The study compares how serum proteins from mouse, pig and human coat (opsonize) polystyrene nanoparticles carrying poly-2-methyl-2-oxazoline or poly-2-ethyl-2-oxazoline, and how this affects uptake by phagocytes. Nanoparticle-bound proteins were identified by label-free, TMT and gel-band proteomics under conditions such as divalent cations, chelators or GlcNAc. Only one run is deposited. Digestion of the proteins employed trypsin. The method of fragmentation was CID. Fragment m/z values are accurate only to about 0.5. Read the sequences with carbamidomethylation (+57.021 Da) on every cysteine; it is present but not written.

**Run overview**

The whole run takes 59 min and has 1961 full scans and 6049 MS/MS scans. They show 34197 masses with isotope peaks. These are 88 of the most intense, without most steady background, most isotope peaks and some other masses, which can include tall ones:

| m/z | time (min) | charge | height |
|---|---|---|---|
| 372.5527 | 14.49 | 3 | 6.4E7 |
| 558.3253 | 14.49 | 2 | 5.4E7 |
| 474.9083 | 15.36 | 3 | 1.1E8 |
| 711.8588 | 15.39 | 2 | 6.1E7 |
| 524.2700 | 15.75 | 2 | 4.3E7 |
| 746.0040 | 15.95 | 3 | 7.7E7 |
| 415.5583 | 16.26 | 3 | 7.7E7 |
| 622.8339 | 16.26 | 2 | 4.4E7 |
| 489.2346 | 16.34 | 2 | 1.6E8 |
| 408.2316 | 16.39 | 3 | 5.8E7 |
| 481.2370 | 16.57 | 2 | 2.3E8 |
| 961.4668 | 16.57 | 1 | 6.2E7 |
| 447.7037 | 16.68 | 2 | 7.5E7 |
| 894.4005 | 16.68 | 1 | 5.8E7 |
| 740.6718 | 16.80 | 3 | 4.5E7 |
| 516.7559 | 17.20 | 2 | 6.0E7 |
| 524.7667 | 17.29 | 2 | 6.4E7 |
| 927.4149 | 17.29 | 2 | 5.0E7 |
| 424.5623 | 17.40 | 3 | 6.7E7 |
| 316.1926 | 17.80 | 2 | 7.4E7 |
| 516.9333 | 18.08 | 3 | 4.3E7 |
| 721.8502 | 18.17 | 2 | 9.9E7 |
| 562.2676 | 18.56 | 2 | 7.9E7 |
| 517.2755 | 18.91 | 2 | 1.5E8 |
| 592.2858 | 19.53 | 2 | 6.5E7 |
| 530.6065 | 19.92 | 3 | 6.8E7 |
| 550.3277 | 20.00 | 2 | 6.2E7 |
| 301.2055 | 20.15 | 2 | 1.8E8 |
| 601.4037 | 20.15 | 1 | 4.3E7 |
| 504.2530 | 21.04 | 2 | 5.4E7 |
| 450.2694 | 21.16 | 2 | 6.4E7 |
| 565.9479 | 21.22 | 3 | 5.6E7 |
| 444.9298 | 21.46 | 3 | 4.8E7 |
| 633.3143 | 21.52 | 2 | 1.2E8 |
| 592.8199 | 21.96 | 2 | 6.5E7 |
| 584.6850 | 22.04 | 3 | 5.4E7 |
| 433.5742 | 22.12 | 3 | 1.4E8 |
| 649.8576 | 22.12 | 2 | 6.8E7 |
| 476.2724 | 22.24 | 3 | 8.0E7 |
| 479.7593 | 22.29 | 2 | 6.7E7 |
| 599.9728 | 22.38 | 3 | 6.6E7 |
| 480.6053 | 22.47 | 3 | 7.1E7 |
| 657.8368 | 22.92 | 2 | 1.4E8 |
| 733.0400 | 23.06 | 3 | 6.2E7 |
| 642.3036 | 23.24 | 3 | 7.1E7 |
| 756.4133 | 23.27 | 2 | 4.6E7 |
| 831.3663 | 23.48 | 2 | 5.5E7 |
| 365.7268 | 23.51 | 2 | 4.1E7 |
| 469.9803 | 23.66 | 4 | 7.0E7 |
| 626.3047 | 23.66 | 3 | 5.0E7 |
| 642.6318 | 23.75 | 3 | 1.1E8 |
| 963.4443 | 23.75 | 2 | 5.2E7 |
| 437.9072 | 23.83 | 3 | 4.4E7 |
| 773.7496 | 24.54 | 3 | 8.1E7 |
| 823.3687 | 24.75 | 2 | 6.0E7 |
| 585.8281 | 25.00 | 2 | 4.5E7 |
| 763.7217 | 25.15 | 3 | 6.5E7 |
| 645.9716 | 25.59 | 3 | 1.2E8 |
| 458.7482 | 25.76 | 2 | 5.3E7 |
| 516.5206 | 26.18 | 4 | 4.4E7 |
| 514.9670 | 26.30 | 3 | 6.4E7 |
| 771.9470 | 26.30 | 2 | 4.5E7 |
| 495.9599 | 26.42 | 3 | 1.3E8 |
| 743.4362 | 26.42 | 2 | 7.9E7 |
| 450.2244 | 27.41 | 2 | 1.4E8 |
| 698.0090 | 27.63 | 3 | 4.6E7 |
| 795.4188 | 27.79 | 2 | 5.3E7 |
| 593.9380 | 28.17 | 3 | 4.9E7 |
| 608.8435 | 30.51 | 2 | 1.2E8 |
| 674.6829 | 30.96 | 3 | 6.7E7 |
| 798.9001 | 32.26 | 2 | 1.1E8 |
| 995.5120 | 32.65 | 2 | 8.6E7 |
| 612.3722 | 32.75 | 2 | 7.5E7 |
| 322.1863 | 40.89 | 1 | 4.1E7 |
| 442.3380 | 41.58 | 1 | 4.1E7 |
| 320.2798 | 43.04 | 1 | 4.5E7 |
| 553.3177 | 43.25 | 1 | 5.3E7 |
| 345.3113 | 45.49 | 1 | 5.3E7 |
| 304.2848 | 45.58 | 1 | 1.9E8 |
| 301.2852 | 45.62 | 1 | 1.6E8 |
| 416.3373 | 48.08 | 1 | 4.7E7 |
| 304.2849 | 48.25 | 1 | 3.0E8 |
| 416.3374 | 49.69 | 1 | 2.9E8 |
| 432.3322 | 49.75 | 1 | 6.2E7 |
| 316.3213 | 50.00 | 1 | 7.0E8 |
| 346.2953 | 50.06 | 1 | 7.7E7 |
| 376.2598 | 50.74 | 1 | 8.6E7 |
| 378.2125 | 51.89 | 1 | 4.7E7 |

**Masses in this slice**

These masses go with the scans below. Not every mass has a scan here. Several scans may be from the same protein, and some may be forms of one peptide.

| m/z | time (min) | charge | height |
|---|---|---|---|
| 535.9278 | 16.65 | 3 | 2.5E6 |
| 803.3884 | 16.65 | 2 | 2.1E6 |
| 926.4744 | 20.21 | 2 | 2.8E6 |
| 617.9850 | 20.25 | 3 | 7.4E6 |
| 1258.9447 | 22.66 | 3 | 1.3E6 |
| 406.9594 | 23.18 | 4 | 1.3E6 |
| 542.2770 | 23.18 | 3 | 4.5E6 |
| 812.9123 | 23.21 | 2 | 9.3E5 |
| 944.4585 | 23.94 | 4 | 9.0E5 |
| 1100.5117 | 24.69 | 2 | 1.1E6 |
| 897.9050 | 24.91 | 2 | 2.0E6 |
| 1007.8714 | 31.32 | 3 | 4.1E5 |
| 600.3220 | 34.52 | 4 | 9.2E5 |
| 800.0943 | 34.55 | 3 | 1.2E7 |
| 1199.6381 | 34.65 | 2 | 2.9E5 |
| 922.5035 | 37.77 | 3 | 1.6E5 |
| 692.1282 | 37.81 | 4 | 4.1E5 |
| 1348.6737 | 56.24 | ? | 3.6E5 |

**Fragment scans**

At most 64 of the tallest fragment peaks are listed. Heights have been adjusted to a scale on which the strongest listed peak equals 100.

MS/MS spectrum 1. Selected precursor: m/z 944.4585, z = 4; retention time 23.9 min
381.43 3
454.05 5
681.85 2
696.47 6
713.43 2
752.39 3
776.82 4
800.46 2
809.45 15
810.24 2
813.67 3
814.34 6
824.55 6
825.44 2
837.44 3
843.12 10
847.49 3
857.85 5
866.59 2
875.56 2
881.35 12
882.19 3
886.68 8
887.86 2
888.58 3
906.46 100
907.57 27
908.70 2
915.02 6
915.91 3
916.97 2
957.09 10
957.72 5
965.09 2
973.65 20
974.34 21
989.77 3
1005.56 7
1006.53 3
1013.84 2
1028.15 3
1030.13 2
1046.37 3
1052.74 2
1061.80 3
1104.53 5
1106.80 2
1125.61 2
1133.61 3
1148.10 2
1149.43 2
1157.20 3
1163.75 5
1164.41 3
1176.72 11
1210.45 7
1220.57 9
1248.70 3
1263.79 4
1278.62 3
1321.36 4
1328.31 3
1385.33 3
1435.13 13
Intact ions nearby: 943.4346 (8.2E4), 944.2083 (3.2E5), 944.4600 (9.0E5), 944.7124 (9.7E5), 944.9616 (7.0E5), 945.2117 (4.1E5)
Rank 1: TLDPEHKGQQGVQREEIPPADLSDQVPDTESETK via the M+1 peak 75%; alternatively another sequence or form 25%
Assigned peaks:
- 809.45: y7
- 843.12: b23+++
- 881.35: b24+++
- 906.46: y8
- 907.57: y8 isotope
- 915.02: y17++
- 957.09: b26+++
- 973.65: b17++
- 1005.56: y9
- 1133.61: y10
- 1176.72: b32+++
- 1220.57: b22++
- 1248.70: y11
- 1263.79: b23++
- 1435.13: b26++

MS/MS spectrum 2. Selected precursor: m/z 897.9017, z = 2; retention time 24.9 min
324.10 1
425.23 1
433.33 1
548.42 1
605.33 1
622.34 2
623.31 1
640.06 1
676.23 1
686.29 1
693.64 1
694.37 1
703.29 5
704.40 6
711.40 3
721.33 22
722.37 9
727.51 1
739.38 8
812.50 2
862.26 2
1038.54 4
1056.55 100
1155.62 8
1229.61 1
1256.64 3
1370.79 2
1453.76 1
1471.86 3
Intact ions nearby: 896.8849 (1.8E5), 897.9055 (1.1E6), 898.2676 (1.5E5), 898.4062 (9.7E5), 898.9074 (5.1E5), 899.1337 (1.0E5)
Rank 1: CYTNTVPFTYDGQTK 99%
Assigned peaks:
- 425.23: b3
- 433.33: y4
- 548.42: y5
- 622.34: b5-H2O
- 721.33: b6-H2O
- 739.38: b6
- 812.50: y7
- 1038.54: y9-H2O
- 1056.55: y9
- 1155.62: y10
- 1229.61: b10-H2O
- 1256.64: y11
- 1370.79: y12
- 1453.76: y13-H2O
- 1471.86: y13

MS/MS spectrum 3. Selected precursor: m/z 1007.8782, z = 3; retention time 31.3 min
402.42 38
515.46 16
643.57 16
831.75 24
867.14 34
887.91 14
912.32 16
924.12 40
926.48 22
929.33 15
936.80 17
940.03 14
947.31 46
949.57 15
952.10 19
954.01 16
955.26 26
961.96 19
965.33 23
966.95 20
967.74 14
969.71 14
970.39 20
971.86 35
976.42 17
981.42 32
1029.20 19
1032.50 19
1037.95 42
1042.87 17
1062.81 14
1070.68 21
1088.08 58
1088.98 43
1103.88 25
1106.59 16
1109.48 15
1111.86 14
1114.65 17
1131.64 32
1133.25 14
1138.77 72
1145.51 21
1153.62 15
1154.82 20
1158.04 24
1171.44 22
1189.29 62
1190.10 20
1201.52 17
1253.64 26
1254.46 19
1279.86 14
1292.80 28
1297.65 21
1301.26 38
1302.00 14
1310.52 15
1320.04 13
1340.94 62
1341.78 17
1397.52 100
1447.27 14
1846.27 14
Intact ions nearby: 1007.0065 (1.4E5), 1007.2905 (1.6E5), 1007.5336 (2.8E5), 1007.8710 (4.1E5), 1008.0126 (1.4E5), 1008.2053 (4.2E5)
Rank 1: QVLSSETTTLNNANNYLSTVNIKIPASK via the M+1 peak 55%; alternatively QVLSSETTTLN(deam)NANNYLSTVNIKIPASK 20%; alternatively QVLSSETTTLNN(deam)ANNYLSTVNIKIPASK 5%; alternatively QVLSSETTTLNNANN(deam)YLSTVNIKIPASK 5%
Assigned peaks (top candidate):
- 402.42: y4
- 515.46: y5 or b5
- 643.57: y6
- 831.75: y15++
- 867.14: y16++
- 924.12: y17++
- 965.33: y27+++
- 969.71: y9
- 976.42: b18++
- 981.42: y18++
- 1037.95: y19++
- 1070.68: y10
- 1088.08: y20++
- 1133.25: b21++
- 1138.77: y21++
- 1158.04: y11
- 1189.29: y22++
- 1253.64: b23++ or y23++
- 1297.65: y24++
- 1301.26: b24-H2O++
- 1310.52: b24++
- 1340.94: y25++
- 1397.52: y26++

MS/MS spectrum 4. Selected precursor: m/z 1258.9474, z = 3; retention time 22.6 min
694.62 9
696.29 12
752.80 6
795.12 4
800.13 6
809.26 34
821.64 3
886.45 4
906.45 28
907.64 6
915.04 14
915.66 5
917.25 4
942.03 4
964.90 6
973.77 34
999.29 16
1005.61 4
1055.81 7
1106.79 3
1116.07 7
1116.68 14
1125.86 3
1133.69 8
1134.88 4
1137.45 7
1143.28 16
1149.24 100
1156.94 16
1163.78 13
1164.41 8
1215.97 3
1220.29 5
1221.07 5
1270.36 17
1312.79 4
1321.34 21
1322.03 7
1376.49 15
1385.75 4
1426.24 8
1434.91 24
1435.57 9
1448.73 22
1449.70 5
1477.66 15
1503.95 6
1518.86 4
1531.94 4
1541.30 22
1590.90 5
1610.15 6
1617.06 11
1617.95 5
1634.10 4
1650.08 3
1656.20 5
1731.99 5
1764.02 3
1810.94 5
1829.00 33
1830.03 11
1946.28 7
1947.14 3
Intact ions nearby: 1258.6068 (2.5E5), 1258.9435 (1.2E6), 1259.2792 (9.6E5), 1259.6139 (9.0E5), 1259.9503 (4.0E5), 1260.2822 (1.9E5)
Rank 1: TLDPEHKGQQGVQREEIPPADLSDQVPDTESETK via the M+1 peak 85%; alternatively TLDPEHKGQQGVQ(deam)REEIPPADLSDQVPDTESETK 5%
Assigned peaks (top candidate):
- 694.62: y6
- 809.26: y7
- 821.64: b7
- 906.45: y8
- 907.64: y8 isotope
- 915.04: y17++
- 917.25: b16++
- 973.77: b17++
- 1005.61: y9
- 1133.69: y10
- 1134.88: y10 isotope
- 1149.24: y31+++
- 1163.78: b21++
- 1220.29: b22++
- 1376.49: b25-H2O++ or y25-NH3++
- 1434.91: b26++
- 1448.73: y13
- 1449.70: y13 isotope
- 1477.66: y27++
- 1610.15: y29++
- 1656.20: b30++
- 1731.99: y16
- 1764.02: b32++
- 1810.94: y17-H2O
- 1829.00: y17
- 1830.03: y17 isotope

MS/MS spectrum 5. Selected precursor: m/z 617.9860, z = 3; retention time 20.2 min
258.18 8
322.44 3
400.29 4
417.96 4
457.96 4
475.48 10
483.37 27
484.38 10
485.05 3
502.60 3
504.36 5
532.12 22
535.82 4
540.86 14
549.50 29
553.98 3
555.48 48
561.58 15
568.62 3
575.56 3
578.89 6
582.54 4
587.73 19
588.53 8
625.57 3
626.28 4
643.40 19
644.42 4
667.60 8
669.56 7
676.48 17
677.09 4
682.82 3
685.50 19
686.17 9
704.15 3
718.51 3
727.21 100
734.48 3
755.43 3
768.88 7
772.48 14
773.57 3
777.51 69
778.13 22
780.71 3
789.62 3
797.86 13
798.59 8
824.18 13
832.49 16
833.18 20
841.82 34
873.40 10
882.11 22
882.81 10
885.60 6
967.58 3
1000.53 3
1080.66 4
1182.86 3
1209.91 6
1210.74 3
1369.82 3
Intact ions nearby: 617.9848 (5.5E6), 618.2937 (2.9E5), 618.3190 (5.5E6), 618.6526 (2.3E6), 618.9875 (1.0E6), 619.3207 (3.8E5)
Rank 1: GLQTPQRADLECPKPAA 99%
Assigned peaks:
- 258.18: y3
- 322.44: y6++
- 400.29: b4
- 475.48: b9-H2O++
- 483.37: y5
- 532.12: b10-H2O++
- 540.86: b10++
- 555.48: y15-H2O+++
- 561.58: y15+++
- 626.28: y6-NH3
- 643.40: y6
- 644.42: y6 isotope
- 676.48: b12-H2O++
- 685.50: b12++
- 727.21: y13++
- 755.43: y7-NH3
- 772.48: y7
- 773.57: y7 isotope
- 777.51: y14++
- 797.86: b14++
- 832.49: y15-H2O++
- 841.82: y15++
- 873.40: b16-H2O++ or b16-NH3++
- 882.11: b16++
- 885.60: y8
- 967.58: b9
- 1000.53: y9
- 1080.66: b10
- 1369.82: b12

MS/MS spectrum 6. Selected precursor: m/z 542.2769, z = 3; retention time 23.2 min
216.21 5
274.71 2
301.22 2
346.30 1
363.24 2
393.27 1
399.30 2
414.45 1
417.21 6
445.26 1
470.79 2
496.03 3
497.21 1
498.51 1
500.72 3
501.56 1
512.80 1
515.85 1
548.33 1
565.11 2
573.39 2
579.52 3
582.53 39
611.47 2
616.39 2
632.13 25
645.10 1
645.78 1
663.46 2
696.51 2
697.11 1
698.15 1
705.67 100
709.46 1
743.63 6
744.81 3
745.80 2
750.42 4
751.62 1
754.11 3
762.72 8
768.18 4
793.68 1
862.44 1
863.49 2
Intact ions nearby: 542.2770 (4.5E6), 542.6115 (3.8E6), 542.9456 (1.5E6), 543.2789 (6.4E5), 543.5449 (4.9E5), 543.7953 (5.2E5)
Rank 1: TNFVYHLSDLCKK 99%
Assigned peaks:
- 216.21: b2
- 274.71: y4++
- 417.21: y3-H2O
- 500.72: y8++
- 582.53: y9++
- 632.13: y10++
- 696.51: y11-H2O++
- 705.67: y11++
- 750.42: y6
- 762.72: y12++

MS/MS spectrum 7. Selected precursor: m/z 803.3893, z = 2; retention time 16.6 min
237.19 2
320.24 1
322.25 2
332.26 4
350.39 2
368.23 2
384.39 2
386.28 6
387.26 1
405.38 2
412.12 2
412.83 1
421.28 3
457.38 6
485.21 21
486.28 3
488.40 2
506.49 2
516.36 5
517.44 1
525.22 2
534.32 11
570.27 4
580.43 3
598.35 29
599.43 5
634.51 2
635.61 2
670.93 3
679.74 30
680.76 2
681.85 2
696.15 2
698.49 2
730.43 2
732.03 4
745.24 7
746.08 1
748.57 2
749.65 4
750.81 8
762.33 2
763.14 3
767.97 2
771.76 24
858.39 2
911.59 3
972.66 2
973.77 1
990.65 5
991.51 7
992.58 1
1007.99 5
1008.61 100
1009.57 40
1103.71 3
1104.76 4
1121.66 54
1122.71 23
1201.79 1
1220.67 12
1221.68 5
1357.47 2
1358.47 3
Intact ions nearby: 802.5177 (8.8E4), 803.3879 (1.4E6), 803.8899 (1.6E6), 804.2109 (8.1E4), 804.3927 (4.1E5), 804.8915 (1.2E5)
Rank 1: TM(ox)HVLPYNTQGNSK 99%
Assigned peaks:
- 386.28: b3
- 457.38: a4
- 485.21: b4
- 486.28: b4 isotope
- 516.36: y5-NH3
- 517.44: y5-NH3 isotope
- 570.27: a5
- 580.43: b5-H2O
- 598.35: b5
- 599.43: b5 isotope
- 634.51: y6
- 679.74: y12++
- 748.57: y7
- 911.59: y8
- 990.65: y9-H2O
- 991.51: y9-NH3
- 992.58: y9-NH3 isotope
- 1008.61: y9
- 1009.57: y9 isotope
- 1103.71: y10-H2O
- 1121.66: y10
- 1122.71: y10 isotope
- 1220.67: y11
- 1221.68: y11 isotope

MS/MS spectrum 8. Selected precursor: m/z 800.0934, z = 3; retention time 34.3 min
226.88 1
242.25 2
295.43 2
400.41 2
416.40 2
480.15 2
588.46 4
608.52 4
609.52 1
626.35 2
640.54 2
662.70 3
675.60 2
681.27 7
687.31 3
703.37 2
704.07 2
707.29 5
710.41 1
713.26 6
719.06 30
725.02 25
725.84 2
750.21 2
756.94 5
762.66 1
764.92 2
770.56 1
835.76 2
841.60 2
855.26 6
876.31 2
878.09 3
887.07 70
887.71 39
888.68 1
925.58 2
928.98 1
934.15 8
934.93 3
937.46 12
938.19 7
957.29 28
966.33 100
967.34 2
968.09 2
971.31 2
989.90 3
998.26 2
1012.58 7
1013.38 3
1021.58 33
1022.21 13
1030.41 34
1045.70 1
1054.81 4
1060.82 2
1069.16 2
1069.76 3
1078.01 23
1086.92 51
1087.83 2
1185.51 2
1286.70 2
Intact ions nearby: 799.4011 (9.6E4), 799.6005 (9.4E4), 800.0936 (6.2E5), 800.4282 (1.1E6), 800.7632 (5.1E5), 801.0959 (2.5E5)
Rank 1: ILLQGTPVAQM(ox)VEDAIDGDRLK 98%
Assigned peaks:
- 588.46: y5
- 608.52: b6-H2O
- 609.52: b6-H2O isotope
- 626.35: b6
- 687.31: y19+++
- 725.02: y20+++
- 878.09: y16-H2O++
- 887.07: y16++
- 887.71: y8
- 888.68: y8 isotope
- 925.58: b18-H2O++
- 937.46: y17++
- 957.29: y18-H2O++
- 966.33: y18++
- 1021.58: b10
- 1030.41: y19++
- 1078.01: y20-H2O++ or y20-NH3++
- 1086.92: y20++

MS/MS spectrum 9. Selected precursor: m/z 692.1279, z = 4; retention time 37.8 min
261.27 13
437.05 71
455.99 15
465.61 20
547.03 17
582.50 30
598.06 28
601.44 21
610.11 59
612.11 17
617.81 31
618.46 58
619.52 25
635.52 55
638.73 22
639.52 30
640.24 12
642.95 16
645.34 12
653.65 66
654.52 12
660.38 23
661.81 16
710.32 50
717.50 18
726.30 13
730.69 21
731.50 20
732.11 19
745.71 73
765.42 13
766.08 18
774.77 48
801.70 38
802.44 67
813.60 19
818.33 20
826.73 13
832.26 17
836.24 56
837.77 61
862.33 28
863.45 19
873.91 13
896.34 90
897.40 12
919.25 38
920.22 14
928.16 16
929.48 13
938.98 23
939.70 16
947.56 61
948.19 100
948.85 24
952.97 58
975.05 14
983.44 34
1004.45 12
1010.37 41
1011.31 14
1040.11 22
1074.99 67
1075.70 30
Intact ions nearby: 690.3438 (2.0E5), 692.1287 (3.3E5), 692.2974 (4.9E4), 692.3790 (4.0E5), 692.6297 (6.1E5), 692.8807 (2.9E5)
Rank 1: RPYTVAIAGYALALSDKLDEPFLNK 99%
Assigned peaks:
- 261.27: y2
- 437.05: b8++
- 465.61: b9++
- 547.03: b10++
- 582.50: b11++
- 598.06: b17+++
- 601.44: y5-NH3
- 610.11: y10++
- 618.46: y5
- 619.52: y5 isotope
- 635.52: b18+++
- 653.65: y11++
- 710.32: y12++
- 745.71: y13++
- 774.77: b15++
- 801.70: b7
- 802.44: y14++
- 832.26: b16++
- 836.24: b23+++
- 837.77: y15++
- 896.34: b17++
- 919.25: y16++
- 929.48: b9
- 947.56: y17++
- 952.97: b18++
- 983.44: y18++
- 1010.37: b19++
- 1074.99: b20++ or y20++

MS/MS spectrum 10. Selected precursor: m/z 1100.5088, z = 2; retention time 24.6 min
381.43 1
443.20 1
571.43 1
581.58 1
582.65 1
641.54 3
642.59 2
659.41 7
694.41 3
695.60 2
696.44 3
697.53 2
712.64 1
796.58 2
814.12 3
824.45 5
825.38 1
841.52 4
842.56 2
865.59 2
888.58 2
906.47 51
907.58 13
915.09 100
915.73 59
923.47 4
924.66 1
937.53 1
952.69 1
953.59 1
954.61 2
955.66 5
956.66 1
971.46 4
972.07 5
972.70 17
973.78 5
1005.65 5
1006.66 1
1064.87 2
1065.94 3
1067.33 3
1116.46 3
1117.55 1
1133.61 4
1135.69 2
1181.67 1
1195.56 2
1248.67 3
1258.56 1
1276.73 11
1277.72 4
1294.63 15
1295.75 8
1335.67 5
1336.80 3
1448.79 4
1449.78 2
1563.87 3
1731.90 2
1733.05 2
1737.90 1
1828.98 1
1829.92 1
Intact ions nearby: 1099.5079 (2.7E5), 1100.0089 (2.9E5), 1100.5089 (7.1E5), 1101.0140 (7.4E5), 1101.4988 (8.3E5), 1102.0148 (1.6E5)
Rank 1: EEIPPADLSDQVPDTESETK 99%
Assigned peaks:
- 659.41: y12-H2O++
- 694.41: y6
- 695.60: y6 isotope
- 906.47: y8
- 907.58: y8 isotope
- 915.09: y17++
- 971.46: y18++
- 1005.65: y9
- 1006.66: y9 isotope
- 1133.61: y10
- 1248.67: y11
- 1276.73: b12-H2O
- 1294.63: b12
- 1295.75: b12 isotope
- 1335.67: y12
- 1336.80: y12 isotope
- 1448.79: y13
- 1449.78: y13 isotope
- 1563.87: y14

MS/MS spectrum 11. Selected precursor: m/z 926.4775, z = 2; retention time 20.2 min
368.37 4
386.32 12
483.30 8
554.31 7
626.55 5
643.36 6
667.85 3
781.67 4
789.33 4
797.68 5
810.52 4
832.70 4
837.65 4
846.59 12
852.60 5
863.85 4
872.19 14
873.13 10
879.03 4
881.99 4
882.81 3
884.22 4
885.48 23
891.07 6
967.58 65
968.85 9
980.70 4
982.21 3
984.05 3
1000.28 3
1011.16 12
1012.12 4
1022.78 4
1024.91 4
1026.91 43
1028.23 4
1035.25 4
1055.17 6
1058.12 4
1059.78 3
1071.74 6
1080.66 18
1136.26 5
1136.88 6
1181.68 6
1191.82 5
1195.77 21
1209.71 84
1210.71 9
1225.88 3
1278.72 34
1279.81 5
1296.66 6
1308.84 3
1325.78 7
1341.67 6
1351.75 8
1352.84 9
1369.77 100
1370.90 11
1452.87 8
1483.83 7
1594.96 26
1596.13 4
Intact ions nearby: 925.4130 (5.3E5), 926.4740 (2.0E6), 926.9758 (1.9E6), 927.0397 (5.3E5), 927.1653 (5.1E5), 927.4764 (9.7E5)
The same neutral mass as scan 5, at another charge and at about the same time. Recurring here: scan 5's b9, b10, b12, y5, y6 and y8.
Rank 1: GLQTPQRADLECPKPAA 99%
Assigned peaks:
- 368.37: y4-H2O
- 386.32: y4
- 483.30: y5
- 643.36: y6
- 846.59: b15++
- 852.60: b8
- 885.48: y8
- 967.58: b9
- 1071.74: y10
- 1080.66: b10
- 1181.68: a11
- 1191.82: b11-H2O
- 1209.71: b11
- 1351.75: b12-H2O
- 1352.84: b12-NH3
- 1369.77: b12
- 1370.90: b12 isotope
- 1452.87: y13
- 1594.96: b14
- 1596.13: b14 isotope

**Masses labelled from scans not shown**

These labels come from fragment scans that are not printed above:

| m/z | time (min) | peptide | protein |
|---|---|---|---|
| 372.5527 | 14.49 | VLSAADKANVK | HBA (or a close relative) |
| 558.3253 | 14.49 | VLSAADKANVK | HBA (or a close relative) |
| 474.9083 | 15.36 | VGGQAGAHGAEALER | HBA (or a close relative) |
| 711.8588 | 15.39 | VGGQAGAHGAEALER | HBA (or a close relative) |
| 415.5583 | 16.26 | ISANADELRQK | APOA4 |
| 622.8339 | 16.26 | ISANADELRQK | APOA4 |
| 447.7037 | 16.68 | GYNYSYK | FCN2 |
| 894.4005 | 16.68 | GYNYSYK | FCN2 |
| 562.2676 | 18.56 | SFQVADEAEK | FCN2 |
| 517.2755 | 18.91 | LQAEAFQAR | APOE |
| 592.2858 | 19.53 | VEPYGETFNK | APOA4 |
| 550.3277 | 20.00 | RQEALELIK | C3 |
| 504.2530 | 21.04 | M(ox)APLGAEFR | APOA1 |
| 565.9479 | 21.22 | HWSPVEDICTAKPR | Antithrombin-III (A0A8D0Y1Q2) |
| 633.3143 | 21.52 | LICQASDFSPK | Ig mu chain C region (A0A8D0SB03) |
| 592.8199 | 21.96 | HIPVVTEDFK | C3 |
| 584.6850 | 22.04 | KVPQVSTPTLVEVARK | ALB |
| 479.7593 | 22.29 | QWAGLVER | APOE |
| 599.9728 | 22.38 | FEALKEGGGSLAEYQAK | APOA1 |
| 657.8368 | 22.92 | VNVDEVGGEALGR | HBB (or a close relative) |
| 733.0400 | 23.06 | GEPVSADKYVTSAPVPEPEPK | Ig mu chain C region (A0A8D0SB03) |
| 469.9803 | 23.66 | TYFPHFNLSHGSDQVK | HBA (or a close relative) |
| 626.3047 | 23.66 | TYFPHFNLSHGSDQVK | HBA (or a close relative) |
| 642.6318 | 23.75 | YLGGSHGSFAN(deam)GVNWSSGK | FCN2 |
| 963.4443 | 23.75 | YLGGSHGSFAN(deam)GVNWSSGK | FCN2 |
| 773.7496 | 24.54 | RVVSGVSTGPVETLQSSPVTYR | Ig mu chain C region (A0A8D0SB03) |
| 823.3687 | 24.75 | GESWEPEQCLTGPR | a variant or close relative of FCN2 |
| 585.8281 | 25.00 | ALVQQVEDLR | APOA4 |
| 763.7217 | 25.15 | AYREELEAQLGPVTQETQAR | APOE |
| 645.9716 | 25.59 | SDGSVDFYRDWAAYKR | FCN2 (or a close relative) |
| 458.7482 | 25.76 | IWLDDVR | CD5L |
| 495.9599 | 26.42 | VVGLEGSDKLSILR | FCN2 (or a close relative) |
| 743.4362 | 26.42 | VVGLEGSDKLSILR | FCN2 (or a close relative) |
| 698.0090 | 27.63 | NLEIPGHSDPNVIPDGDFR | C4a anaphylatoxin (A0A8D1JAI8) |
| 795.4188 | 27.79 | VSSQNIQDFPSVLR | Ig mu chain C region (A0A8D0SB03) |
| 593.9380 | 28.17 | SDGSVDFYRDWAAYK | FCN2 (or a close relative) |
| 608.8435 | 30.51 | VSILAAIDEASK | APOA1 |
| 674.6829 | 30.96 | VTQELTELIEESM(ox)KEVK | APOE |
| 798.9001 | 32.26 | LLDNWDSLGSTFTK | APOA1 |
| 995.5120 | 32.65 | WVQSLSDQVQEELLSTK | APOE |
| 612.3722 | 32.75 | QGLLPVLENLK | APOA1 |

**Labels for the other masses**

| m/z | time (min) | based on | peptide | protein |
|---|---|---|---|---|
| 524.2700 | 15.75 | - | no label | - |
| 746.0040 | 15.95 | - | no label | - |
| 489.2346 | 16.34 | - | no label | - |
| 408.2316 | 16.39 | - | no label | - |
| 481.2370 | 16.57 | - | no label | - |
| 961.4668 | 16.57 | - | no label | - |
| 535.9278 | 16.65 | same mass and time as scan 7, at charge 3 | TM(ox)HVLPYNTQGNSK | C3 |
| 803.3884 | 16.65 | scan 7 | TM(ox)HVLPYNTQGNSK | C3 |
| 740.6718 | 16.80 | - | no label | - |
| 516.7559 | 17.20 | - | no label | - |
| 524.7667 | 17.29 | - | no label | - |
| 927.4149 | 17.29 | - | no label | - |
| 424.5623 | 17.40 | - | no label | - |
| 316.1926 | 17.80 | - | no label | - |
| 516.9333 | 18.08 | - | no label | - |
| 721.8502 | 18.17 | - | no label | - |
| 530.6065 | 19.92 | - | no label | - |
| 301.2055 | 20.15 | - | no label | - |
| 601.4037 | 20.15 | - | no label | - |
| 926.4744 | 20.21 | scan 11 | GLQTPQRADLECPKPAA | C3 |
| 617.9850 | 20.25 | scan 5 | GLQTPQRADLECPKPAA | C3 |
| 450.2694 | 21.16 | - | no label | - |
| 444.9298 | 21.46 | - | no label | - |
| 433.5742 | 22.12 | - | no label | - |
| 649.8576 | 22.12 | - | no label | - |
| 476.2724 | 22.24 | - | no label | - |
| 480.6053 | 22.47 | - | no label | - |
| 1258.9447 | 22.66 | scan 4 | TLDPEHKGQQGVQREEIPPADLSDQVPDTESETK via the M+1 peak | C3 |
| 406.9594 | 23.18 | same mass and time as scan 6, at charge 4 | TNFVYHLSDLCKK | JCHAIN |
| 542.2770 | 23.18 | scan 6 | TNFVYHLSDLCKK | JCHAIN |
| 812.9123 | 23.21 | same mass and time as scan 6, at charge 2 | TNFVYHLSDLCKK | JCHAIN |
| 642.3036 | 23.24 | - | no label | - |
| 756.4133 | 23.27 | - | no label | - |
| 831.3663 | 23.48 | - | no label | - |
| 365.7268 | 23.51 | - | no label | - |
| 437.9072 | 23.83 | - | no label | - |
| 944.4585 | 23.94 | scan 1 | TLDPEHKGQQGVQREEIPPADLSDQVPDTESETK via the M+1 peak (uncertain) | C3, if the peptide is right |
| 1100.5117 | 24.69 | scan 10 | EEIPPADLSDQVPDTESETK | C3 |
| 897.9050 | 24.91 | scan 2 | CYTNTVPFTYDGQTK | JCHAIN |
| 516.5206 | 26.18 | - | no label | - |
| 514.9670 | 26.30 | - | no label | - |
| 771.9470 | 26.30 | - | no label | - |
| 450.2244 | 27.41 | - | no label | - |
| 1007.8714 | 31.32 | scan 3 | QVLSSETTTLNNANNYLSTVNIKIPASK via the M+1 peak (uncertain) | C3 |
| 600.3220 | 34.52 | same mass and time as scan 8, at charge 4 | ILLQGTPVAQM(ox)VEDAIDGDRLK | C3 |
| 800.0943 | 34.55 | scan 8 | ILLQGTPVAQM(ox)VEDAIDGDRLK | C3 |
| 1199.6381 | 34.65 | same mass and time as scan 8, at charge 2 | ILLQGTPVAQM(ox)VEDAIDGDRLK | C3 |
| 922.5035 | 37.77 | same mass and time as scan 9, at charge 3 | RPYTVAIAGYALALSDKLDEPFLNK | C3 |
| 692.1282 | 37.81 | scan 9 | RPYTVAIAGYALALSDKLDEPFLNK | C3 |
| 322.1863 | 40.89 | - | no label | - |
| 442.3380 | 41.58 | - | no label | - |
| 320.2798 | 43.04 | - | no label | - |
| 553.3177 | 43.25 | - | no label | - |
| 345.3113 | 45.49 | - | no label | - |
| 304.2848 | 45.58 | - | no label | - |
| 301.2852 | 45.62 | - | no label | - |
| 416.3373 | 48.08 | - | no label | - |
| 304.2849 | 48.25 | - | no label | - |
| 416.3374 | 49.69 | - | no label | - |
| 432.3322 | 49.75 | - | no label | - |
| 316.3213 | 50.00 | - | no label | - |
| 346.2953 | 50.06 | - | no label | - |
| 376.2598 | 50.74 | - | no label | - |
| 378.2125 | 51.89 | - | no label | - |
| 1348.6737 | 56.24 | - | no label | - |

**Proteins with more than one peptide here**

- Scans 2 and 6: 2 peptides of Joining chain of multimeric IgA and IgM (JCHAIN, A0A8D0VP72, Sus scrofa). These scans cover residues 110-122 and 158-172 of its 186 residues.
- Scans 3, 4, 5, 7, 8, 9, 10 and 11: 7 peptides of Complement C3 (C3, P01025, Sus scrofa). These scans cover residues 67-94, 438-451, 649-665, 944-999 and 1183-1207 of its 1661 residues. Scan 1 may belong here too.